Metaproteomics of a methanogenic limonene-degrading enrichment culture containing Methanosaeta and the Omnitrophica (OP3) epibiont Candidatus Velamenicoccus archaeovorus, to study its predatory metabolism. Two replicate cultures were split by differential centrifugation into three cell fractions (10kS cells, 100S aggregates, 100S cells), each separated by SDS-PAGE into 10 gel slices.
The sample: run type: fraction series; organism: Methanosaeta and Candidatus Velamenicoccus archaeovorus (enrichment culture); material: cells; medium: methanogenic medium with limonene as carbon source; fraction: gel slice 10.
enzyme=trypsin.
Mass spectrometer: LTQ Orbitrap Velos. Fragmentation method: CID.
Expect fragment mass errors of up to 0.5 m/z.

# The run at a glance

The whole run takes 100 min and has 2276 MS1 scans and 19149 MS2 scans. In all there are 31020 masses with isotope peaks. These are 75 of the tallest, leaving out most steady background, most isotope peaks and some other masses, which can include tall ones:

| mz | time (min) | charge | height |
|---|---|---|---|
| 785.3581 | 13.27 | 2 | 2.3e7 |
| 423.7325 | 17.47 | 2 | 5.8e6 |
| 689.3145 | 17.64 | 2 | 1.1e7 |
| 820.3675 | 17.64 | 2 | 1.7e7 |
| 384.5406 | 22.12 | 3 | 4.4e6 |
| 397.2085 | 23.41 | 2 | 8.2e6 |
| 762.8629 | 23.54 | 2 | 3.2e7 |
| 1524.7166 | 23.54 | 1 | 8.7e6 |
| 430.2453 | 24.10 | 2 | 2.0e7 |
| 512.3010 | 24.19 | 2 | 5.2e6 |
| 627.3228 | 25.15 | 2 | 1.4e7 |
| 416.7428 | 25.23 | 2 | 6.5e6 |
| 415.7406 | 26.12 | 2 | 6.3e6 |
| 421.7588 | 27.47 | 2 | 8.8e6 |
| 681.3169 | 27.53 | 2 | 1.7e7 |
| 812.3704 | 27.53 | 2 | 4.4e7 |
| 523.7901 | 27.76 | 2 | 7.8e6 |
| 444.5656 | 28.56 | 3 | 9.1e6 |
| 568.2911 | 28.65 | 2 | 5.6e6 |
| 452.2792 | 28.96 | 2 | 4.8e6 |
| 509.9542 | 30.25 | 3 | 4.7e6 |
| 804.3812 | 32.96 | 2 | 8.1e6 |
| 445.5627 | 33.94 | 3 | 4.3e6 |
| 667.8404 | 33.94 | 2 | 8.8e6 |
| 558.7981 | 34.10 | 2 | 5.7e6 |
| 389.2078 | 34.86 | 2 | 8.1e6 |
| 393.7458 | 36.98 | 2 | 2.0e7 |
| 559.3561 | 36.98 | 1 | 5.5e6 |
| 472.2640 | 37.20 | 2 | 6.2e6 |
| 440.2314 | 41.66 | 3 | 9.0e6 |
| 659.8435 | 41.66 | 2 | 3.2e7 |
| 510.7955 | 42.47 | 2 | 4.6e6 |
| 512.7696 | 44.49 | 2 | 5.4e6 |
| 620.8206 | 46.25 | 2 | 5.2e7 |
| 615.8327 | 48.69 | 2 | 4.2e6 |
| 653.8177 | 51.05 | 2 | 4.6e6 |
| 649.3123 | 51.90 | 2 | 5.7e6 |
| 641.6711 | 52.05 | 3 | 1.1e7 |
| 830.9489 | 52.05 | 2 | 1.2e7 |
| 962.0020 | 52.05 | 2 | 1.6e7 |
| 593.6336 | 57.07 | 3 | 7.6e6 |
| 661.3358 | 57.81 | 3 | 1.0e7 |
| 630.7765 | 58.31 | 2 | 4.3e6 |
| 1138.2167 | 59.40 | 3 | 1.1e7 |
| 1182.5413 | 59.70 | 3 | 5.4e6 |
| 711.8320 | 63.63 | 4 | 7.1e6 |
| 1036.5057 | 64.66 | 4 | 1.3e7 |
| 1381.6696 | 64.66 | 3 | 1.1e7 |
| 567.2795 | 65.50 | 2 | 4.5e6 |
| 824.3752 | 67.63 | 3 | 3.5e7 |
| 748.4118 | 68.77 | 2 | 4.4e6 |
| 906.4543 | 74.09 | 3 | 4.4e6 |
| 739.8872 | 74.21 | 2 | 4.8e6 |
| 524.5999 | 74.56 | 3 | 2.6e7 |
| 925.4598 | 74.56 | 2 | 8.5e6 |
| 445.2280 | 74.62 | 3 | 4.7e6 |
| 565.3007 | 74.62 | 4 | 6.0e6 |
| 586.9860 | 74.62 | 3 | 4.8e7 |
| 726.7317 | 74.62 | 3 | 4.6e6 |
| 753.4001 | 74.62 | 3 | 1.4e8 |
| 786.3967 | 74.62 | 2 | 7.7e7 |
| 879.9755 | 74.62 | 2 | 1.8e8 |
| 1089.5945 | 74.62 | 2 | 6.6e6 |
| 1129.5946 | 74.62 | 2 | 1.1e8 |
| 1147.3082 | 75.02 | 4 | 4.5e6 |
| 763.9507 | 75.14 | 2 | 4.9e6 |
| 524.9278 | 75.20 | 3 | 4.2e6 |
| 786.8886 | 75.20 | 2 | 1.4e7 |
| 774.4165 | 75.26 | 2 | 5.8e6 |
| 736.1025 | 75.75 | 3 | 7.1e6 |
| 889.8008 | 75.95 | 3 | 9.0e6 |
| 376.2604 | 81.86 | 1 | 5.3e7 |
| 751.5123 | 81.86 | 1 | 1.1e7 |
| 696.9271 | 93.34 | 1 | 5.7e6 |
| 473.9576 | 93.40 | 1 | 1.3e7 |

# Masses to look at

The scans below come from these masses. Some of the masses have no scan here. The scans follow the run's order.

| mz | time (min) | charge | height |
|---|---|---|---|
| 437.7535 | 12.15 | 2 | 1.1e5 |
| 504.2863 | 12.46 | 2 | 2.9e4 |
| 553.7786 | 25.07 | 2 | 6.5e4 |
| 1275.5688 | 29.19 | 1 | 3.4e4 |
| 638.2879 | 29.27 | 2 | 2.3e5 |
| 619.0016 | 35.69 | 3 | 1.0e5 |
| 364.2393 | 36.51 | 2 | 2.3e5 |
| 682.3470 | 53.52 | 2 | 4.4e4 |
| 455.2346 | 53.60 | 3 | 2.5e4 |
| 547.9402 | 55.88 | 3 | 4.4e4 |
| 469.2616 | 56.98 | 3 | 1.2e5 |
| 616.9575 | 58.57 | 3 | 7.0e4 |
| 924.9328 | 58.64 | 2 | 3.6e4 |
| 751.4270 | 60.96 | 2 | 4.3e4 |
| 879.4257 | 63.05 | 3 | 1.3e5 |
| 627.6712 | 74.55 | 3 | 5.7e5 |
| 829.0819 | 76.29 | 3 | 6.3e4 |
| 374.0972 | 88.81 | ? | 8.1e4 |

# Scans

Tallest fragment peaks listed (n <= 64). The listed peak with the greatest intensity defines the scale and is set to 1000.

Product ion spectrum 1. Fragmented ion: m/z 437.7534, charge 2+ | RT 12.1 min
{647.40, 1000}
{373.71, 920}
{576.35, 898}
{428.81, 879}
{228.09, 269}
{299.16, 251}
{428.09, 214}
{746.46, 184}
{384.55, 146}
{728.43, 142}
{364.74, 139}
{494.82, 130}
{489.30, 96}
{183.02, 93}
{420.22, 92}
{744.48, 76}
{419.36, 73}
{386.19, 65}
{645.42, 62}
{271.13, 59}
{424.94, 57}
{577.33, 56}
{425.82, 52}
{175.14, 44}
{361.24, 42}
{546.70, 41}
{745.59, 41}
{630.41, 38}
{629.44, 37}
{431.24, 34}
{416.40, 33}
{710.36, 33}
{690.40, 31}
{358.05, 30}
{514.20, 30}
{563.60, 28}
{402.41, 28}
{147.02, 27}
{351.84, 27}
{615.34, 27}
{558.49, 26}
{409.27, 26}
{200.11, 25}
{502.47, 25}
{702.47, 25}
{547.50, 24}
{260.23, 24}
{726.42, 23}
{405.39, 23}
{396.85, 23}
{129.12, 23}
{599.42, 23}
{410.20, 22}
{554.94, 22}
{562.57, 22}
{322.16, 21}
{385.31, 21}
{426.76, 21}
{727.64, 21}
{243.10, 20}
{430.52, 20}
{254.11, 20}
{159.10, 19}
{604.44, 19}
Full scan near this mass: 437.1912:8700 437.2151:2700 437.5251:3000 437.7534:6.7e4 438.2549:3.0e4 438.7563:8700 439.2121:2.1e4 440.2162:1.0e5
Rank 1: GAVASQTLK - 99%
Identified fragments:
ion	m/z
y1	147.02
a3	200.11
b3	228.09
y2	260.23
b4	299.16
y3	361.24
y7-H2O^2+	364.74
y7^2+	373.71
b5	386.19
p-H2O^2+	428.81
y4	489.30
b6	514.20
y5	576.35
y5 13C	577.33
b7	615.34
y6-H2O	629.44
y6	647.40
b8-H2O	710.36
b8	728.43
y7	746.46

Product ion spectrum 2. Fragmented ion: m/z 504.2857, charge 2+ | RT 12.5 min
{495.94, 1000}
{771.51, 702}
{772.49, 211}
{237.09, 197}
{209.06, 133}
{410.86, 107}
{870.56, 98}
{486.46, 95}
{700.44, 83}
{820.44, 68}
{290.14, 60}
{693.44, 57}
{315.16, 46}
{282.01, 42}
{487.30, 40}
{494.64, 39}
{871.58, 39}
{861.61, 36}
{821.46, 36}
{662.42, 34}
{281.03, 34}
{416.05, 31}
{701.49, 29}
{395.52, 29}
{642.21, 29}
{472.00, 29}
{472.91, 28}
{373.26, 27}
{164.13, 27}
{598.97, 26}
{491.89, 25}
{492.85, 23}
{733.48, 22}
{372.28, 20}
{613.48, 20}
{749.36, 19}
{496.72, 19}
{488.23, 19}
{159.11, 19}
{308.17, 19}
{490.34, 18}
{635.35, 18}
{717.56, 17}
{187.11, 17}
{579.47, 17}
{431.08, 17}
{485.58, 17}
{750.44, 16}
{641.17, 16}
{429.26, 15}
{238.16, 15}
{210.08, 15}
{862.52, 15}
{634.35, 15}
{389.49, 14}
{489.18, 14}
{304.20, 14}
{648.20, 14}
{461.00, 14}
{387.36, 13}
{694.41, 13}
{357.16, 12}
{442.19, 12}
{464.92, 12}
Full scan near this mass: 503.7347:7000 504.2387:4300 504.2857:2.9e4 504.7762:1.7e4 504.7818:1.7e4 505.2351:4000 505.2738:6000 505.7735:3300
Rank 1: HVASIANPAK - 99%
Identified fragments:
ion	m/z
a2	209.06
b2	237.09
b3-H2O	290.14
y3	315.16
y6	613.48
b7	693.44
b7 13C	694.41
y7	700.44
y7 13C	701.49
y8	771.51
b9	861.61
b9 13C	862.52
y9	870.56
y9 13C	871.58

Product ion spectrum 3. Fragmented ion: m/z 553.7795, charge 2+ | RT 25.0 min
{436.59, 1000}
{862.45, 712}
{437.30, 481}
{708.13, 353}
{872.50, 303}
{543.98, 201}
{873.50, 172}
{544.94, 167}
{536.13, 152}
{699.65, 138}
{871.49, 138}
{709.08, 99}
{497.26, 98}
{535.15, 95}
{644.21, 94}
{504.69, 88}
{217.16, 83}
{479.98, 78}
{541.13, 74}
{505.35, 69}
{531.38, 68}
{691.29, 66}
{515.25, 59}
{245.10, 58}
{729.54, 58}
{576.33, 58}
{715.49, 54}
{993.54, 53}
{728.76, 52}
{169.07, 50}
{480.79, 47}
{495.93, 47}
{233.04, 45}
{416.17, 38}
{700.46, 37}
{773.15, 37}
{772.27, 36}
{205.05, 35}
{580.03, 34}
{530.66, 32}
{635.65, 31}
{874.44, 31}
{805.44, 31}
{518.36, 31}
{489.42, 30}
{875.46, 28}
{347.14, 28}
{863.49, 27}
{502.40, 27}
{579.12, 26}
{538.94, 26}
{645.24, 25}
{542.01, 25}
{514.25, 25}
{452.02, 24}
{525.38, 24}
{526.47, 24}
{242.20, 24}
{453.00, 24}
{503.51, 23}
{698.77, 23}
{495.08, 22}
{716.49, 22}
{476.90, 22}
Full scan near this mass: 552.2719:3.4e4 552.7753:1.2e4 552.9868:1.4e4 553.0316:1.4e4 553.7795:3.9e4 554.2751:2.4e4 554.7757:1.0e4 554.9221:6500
Rank 1: LMGNDAGTSLK - 99%
Identified fragments:
ion	m/z
a2	217.16
y2-H2O	242.20
b2	245.10
b4	416.17
y10^2+	497.26
y5	505.35
b5-NH3	514.25
b5	531.38
y6	576.33
y7	691.29
y8	805.44
y9	862.45
y9 13C	863.49
y10	993.54

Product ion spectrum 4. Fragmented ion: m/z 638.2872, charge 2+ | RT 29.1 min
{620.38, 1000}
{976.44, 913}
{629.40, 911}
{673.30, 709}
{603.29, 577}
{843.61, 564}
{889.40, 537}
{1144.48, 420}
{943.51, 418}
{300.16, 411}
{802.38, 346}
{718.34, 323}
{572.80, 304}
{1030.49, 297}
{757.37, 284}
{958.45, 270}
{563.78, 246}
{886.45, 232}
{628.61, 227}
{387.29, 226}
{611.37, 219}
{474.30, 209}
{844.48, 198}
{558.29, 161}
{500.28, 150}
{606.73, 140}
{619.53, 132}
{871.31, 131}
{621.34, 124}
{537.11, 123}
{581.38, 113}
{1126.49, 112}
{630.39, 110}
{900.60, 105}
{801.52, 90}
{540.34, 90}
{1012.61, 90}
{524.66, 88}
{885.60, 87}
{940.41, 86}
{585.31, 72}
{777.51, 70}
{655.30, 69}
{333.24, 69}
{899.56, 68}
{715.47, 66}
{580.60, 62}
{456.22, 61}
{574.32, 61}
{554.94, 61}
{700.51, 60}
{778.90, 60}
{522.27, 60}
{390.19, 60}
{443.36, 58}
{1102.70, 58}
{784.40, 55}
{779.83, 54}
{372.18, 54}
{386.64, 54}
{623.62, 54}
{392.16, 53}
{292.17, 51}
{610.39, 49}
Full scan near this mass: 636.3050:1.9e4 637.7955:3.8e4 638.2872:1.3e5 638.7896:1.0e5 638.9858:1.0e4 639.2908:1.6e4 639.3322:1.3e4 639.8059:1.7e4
Rank 1: SSASGPADESSPAI - 99%
Identified fragments:
ion	m/z
y3	300.16
b4	333.24
b5-H2O	372.18
y4	387.29
b5	390.19
y5-H2O	456.22
y5	474.30
b7-H2O	540.34
b7	558.29
y6-H2O	585.31
y6	603.29
p-H2O^2+	629.40
b8-H2O	655.30
b8	673.30
y7	718.34
b9-H2O	784.40
b9	802.38
b10-H2O	871.31
y9	886.45
b10	889.40
y10	943.51
b11-H2O	958.45
b11	976.44
y11	1030.49
b13-H2O	1126.49
b13	1144.48

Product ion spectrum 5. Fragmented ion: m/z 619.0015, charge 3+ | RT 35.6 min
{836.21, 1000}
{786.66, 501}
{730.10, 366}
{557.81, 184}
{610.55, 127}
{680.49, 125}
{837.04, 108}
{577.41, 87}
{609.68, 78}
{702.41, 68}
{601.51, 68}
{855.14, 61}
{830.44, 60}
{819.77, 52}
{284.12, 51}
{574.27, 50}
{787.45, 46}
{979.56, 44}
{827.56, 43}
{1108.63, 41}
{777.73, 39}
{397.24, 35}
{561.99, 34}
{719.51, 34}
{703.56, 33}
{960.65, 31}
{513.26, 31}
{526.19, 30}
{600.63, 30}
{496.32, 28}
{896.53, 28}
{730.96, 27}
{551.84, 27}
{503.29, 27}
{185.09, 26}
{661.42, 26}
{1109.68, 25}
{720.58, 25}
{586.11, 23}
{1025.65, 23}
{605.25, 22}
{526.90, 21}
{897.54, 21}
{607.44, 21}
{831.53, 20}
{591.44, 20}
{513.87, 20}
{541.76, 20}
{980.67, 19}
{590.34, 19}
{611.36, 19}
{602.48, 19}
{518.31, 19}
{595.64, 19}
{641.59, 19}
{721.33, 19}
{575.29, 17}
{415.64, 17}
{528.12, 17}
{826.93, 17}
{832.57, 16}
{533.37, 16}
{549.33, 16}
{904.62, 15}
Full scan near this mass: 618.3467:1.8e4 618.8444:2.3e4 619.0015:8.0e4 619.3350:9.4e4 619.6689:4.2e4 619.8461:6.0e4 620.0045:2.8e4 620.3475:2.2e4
Rank 1: AIVIVDREEGAQENLAK - 99%
Identified fragments:
ion	m/z
b2	185.09
b3	284.12
b4	397.24
b5	496.32
b9^2+	513.26
y15^3+	557.81
y5	574.27
y5 13C	575.29
b11^2+	577.41
y12^2+	680.49
y6	702.41
y6 13C	703.56
y13^2+	730.10
y14^2+	786.66
y8	830.44
y8 13C	831.53
y15^2+	836.21
b16^2+	855.14
b8	896.53
b9	1025.65

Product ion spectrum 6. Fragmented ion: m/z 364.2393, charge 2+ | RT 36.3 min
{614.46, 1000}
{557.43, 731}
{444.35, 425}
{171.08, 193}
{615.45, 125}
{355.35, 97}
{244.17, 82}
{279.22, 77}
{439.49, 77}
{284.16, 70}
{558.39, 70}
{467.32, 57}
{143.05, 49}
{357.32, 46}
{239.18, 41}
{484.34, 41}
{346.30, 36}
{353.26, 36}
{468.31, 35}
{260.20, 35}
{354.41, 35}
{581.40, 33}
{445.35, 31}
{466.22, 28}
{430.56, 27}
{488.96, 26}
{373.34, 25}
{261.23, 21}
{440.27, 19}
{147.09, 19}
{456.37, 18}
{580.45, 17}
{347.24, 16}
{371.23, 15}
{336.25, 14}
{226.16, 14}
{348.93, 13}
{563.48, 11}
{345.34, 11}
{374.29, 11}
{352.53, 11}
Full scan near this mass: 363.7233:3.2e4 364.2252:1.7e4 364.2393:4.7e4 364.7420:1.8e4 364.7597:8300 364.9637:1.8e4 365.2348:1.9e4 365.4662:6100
Rank 1: LGLSIPK - 98%
Identified fragments:
ion	m/z
a2	143.05
b2	171.08
y2	244.17
y5^2+	279.22
b3	284.16
b4-H2O	353.26
p-H2O^2+	355.35
y3	357.32
b4	371.23
y4	444.35
y4 13C	445.35
b5	484.34
y5	557.43
y5 13C	558.39
b6	581.40
y6	614.46
y6 13C	615.45

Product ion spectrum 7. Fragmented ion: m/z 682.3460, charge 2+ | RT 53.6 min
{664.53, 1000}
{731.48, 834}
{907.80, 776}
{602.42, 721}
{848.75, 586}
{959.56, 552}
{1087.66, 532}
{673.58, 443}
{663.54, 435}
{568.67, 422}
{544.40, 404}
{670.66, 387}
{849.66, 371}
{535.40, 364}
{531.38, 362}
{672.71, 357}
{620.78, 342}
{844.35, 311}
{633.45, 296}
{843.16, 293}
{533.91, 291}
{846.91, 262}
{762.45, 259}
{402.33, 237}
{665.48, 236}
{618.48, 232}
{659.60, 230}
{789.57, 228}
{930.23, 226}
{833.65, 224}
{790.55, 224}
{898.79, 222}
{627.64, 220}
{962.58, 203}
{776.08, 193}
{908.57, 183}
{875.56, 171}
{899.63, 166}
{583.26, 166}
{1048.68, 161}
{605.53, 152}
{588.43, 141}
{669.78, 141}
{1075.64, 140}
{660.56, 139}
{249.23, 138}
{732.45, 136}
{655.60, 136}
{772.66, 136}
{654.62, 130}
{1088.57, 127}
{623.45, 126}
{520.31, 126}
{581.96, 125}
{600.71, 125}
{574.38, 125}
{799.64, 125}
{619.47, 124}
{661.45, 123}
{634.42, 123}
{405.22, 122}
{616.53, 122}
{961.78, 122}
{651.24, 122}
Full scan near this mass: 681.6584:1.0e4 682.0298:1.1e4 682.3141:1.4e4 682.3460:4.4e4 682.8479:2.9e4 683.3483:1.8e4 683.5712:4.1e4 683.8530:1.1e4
Rank 1: YLQDLEAELNR - 99%
Identified fragments:
ion	m/z
a2	249.23
y3	402.33
b3	405.22
b4	520.31
y4	531.38
y9^2+	544.40
y5	602.42
b5	633.45
b5 13C	634.42
p-H2O^2+	673.58
y6	731.48
y6 13C	732.45
b6	762.45
y7	844.35
y8	959.56
b8	962.58
b9	1075.64
y9	1087.66
y9 13C	1088.57

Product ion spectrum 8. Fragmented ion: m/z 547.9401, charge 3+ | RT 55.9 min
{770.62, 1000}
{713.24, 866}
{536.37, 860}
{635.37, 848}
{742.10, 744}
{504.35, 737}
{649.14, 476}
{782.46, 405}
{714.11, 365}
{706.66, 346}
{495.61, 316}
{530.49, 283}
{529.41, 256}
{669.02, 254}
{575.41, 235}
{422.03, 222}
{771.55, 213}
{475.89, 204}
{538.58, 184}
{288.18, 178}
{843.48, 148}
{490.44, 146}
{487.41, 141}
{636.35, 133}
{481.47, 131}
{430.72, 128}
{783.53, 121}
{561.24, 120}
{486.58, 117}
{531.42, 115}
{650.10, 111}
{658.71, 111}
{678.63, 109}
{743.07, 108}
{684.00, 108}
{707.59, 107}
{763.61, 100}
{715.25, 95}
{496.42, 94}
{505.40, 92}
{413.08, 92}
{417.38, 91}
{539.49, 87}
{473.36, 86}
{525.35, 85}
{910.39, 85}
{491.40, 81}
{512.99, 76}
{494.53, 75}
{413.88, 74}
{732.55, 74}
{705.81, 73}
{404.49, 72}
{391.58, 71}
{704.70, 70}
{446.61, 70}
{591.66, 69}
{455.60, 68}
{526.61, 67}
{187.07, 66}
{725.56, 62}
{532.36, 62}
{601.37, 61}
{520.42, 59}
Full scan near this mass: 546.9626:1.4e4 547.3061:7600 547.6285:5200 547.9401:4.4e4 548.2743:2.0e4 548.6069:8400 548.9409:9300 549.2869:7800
Rank 1: QFKDVNQFMSELR - 99%
Identified fragments:
ion	m/z
y2	288.18
b3	404.49
y3	417.38
b7^2+	430.72
y4	504.35
y4 13C	505.40
y8^2+	512.99
b5-NH3	601.37
y5	635.37
y5 13C	636.35
b11-H2O^2+	669.02
y11^2+	684.00
b12-H2O^2+	725.56
b6	732.55
y6	782.46
y6 13C	783.53
y7	910.39

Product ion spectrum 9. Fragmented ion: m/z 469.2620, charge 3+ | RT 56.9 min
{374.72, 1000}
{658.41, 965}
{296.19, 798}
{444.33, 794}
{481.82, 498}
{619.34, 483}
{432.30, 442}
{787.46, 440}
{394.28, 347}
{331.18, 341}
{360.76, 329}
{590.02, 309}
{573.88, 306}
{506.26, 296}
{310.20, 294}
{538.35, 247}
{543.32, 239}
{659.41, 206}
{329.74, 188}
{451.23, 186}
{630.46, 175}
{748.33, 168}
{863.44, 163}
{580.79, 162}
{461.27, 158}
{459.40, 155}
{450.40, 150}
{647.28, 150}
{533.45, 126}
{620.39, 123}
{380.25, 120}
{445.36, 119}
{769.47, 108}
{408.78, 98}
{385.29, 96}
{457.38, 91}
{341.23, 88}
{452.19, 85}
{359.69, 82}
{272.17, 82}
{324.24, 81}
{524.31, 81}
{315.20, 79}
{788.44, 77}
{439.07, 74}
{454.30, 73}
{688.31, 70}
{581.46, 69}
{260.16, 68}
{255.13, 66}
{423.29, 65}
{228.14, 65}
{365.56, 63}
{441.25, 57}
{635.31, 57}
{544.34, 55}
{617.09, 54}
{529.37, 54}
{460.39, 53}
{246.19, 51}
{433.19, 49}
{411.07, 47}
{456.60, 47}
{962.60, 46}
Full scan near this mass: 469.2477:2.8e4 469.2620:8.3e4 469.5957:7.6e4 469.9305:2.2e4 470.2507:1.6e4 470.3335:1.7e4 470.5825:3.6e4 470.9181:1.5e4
Rank 1: ARDYLEDVIALK - 99%
Identified fragments:
ion	m/z
b2	228.14
y2	260.16
y5^2+	272.17
b5^2+	310.20
a3	315.20
y6^2+	329.74
y3	331.18
b6^2+	374.72
y7-H2O^2+	385.29
y7^2+	394.28
b7-H2O^2+	423.29
b7^2+	432.30
y4	444.33
y4 13C	445.36
y8^2+	451.23
b8^2+	481.82
b4	506.26
b9-H2O^2+	529.37
b9^2+	538.35
y5	543.32
y5 13C	544.34
b10^2+	573.88
y10-H2O^2+	580.79
y10^2+	590.02
b5	619.34
b5 13C	620.39
b11^2+	630.46
y6	658.41
y6 13C	659.41
b6	748.33
y7-H2O	769.47
y7	787.46
y7 13C	788.44
b7	863.44
b8	962.60

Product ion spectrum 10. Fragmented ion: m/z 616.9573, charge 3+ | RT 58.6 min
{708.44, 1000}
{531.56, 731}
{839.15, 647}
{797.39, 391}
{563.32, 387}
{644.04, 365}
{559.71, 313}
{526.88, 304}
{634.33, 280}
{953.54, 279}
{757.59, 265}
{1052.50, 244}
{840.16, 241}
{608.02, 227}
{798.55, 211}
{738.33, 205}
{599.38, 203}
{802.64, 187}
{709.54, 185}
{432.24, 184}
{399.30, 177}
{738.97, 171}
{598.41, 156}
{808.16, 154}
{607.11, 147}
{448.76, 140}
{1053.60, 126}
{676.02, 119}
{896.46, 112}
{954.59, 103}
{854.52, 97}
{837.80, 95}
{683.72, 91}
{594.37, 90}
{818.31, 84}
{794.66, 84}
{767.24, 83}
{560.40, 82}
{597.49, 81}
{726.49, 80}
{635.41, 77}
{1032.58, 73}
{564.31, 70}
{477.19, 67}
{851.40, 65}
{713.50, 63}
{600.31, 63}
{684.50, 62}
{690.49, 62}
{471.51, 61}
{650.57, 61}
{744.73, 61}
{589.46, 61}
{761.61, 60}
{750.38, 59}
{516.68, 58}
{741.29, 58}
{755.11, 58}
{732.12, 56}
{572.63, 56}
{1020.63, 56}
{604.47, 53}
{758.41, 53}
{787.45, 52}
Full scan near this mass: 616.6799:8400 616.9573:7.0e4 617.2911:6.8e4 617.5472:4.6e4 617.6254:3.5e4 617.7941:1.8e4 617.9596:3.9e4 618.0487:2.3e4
Rank 1: AYYQAEGAVVYAMDAAR - 99%
Identified fragments:
ion	m/z
y7^2+	399.30
y4	432.24
y8^2+	448.76
b9^2+	477.19
b10^2+	526.88
y5	563.32
y5 13C	564.31
b11-H2O^2+	599.38
y6	634.33
y6 13C	635.41
b12^2+	644.04
y7	797.39
y7 13C	798.55
b15^2+	802.64
y15^2+	808.16
b8	854.52
y8	896.46
b9	953.54
b9 13C	954.59
b10	1052.50
b10 13C	1053.60

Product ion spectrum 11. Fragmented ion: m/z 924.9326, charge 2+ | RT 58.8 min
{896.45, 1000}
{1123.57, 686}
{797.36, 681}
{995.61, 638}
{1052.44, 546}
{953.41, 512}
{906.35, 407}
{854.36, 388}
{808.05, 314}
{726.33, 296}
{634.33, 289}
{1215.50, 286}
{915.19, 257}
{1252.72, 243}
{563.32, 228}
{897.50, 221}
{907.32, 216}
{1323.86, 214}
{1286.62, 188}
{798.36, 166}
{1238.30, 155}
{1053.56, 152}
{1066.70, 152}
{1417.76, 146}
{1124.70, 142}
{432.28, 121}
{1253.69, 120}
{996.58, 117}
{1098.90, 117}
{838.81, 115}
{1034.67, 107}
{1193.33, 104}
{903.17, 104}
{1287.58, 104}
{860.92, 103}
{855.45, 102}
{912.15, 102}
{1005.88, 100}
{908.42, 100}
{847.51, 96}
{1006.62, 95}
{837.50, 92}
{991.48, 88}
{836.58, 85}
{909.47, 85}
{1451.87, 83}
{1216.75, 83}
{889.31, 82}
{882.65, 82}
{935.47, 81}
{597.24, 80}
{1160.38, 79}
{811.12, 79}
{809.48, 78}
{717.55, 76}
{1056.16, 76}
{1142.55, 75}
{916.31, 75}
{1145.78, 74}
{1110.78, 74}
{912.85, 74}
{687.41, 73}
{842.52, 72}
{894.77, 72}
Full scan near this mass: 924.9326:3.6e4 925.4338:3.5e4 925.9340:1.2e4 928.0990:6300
Same neutral mass as scan 10, at another charge and at about the same time. The peaks in common include that scan's b9, b10, y4, y5, y6, y7, y8 and y15^2+.
Rank 1: AYYQAEGAVVYAMDAAR - 99%
Identified fragments:
ion	m/z
y4	432.28
y5	563.32
b5	597.24
y6	634.33
y14-H2O^2+	717.55
b6	726.33
y7	797.36
y7 13C	798.36
y15^2+	808.05
b8	854.36
b8 13C	855.45
y8	896.45
y8 13C	897.50
b9-H2O	935.47
b9	953.41
y9	995.61
y9 13C	996.58
b10	1052.44
b10 13C	1053.56
y10	1066.70
y11	1123.57
y11 13C	1124.70
b11	1215.50
y12	1252.72
y12 13C	1253.69
b12	1286.62
b12 13C	1287.58
b13	1417.76

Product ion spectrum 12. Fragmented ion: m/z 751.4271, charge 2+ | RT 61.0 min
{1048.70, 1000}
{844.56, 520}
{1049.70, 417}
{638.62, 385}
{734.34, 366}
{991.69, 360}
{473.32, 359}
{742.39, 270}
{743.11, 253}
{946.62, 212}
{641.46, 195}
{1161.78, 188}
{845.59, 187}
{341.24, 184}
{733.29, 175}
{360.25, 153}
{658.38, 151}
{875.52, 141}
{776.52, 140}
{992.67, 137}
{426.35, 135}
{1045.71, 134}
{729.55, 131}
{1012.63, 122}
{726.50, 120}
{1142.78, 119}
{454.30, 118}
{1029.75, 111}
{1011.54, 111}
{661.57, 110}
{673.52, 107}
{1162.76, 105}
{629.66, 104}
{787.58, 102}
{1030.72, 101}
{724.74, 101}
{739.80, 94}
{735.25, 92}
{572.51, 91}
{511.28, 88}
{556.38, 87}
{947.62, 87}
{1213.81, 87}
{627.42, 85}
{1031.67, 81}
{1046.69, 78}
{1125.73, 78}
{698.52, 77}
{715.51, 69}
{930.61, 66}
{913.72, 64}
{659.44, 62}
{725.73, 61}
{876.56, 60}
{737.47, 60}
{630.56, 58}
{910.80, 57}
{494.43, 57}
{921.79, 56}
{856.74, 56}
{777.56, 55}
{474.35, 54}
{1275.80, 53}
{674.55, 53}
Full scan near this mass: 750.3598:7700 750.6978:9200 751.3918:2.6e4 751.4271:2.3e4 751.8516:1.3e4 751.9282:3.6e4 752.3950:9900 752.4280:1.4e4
Rank 1: LLNIGFGNTVLANR - 99%
Identified fragments:
ion	m/z
b3	341.24
y3	360.25
a4	426.35
b4	454.30
y4	473.32
y4 13C	474.35
b5-NH3	494.43
b5	511.28
y5	572.51
y12^2+	638.62
b6-NH3	641.46
b6	658.38
b6 13C	659.44
y6	673.52
y6 13C	674.55
b7-NH3	698.52
b7	715.51
p-H2O^2+	742.39
y7	787.58
y8	844.56
y8 13C	845.59
b9-NH3	913.72
b9	930.61
y9	991.69
y9 13C	992.67
b10-H2O	1011.54
b10-NH3	1012.63
b10	1029.75
y10	1048.70
y10 13C	1049.70
b11-NH3	1125.73
b11	1142.78
y11	1161.78
y11 13C	1162.76
b12	1213.81
y12	1275.80

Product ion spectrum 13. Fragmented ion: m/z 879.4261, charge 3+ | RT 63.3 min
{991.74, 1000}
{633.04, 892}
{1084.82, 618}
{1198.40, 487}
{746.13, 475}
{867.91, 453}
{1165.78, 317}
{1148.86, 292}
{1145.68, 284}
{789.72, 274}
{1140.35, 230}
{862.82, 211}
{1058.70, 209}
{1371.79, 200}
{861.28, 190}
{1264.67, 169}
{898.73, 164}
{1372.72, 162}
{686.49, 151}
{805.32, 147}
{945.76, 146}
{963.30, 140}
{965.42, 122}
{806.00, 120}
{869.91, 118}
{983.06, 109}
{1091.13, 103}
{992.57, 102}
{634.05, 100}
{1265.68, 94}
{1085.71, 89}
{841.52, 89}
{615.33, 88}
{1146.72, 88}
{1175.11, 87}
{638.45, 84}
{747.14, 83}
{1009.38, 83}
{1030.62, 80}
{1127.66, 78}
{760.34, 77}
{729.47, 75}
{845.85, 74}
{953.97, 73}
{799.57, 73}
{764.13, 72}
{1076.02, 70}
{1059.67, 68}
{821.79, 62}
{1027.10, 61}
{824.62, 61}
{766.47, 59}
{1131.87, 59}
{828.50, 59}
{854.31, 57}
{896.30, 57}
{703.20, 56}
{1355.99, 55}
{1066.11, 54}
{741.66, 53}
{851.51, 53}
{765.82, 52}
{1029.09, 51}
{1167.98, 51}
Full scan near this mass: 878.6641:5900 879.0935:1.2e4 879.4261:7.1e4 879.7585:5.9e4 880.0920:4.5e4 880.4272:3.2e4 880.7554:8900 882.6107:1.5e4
Rank 1: FLQQHQYLSPEPPNDFAYWVR selected as M+1 - 35%; else FLQQHQYLSPEPPN[Deamidated]DFAYWVR - 5%
Identified fragments (best match):
ion	m/z
y10^2+	633.04
b11^2+	686.49
y12^2+	746.13
y13^2+	789.72
y6	841.52
y16^2+	991.74
a8	1030.62
b8	1058.70
b8 13C	1059.67
b9-H2O	1127.66
b9	1145.68
b9 13C	1146.72
y10	1264.67
y10 13C	1265.68
b11	1371.79
b11 13C	1372.72

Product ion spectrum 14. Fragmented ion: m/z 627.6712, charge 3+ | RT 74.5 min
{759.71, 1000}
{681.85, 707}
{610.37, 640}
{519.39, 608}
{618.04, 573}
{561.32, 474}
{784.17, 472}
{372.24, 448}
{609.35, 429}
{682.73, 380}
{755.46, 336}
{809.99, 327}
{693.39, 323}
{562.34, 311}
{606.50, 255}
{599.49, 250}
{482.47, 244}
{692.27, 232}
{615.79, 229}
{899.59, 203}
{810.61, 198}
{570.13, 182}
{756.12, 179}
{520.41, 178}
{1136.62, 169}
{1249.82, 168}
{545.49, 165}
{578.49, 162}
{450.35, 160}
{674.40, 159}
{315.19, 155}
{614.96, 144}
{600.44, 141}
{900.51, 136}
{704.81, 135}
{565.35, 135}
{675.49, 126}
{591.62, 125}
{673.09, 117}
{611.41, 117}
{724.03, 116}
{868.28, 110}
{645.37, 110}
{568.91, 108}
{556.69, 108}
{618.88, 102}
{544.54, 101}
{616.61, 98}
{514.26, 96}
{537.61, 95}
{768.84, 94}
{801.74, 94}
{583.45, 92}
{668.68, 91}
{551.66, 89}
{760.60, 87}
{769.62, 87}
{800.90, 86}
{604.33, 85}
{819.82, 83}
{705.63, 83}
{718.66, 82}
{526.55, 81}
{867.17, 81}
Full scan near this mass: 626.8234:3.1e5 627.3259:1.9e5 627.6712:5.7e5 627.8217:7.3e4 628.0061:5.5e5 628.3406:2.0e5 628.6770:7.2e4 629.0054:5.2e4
Rank 1: VYVGTTGSLEEILFGPAK - 90%
Identified fragments:
ion	m/z
y3	315.19
y4	372.24
y5	519.39
b11^2+	568.91
b13^2+ or y13^2+	681.85
b14^2+	755.46
b15^2+	784.17
y16^2+	809.99
b17^2+	868.28
b11	1136.62
b12	1249.82

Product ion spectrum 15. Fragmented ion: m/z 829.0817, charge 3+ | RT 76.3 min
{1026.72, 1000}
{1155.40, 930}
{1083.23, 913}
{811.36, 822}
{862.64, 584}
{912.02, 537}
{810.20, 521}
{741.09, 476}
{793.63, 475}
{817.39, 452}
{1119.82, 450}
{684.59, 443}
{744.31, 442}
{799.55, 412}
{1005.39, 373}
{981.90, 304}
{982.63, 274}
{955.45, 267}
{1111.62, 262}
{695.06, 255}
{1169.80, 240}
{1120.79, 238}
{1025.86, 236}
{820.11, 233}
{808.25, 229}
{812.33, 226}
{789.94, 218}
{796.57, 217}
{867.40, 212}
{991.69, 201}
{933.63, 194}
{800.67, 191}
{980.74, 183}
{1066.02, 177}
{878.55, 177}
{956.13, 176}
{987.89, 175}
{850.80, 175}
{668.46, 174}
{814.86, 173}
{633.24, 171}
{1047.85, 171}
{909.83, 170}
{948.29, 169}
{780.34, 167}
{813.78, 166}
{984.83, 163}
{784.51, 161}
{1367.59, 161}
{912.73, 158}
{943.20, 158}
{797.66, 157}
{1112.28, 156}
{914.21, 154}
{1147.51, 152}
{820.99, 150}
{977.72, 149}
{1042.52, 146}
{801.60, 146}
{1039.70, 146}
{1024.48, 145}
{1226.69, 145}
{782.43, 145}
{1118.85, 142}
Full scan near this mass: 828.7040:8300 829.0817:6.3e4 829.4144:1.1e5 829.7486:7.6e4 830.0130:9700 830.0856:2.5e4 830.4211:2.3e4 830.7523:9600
Rank 1: EQGVAVSEPEEVLLNEVSAALGSSA - 60%
Identified fragments:
ion	m/z
b13^2+	684.59
b14^2+	741.09
b16^2+	862.64
b17^2+	912.02
b18^2+	955.45
b19-H2O^2+	981.90
y11	1005.39
b20^2+	1026.72
b21^2+	1083.23
b22^2+	1111.62
b11 or b23^2+	1155.40
b13	1367.59

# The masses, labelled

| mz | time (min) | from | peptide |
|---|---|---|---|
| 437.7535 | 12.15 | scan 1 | GAVASQTLK |
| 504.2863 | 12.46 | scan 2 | HVASIANPAK |
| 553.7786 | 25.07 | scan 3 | LMGNDAGTSLK |
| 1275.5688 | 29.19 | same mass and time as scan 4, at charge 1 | SSASGPADESSPAI |
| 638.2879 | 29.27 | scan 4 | SSASGPADESSPAI |
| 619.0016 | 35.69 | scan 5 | AIVIVDREEGAQENLAK |
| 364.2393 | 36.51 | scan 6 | LGLSIPK |
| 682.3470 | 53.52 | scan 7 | YLQDLEAELNR |
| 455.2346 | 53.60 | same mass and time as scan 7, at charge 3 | YLQDLEAELNR |
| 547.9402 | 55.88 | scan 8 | QFKDVNQFMSELR |
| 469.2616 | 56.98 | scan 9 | ARDYLEDVIALK |
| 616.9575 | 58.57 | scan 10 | AYYQAEGAVVYAMDAAR |
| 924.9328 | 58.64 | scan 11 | AYYQAEGAVVYAMDAAR |
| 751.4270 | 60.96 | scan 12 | LLNIGFGNTVLANR |
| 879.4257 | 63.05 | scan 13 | FLQQHQYLSPEPPNDFAYWVR selected as M+1 (only a guess) |
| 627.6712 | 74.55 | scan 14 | VYVGTTGSLEEILFGPAK |
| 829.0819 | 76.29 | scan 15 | EQGVAVSEPEEVLLNEVSAALGSSA (uncertain) |
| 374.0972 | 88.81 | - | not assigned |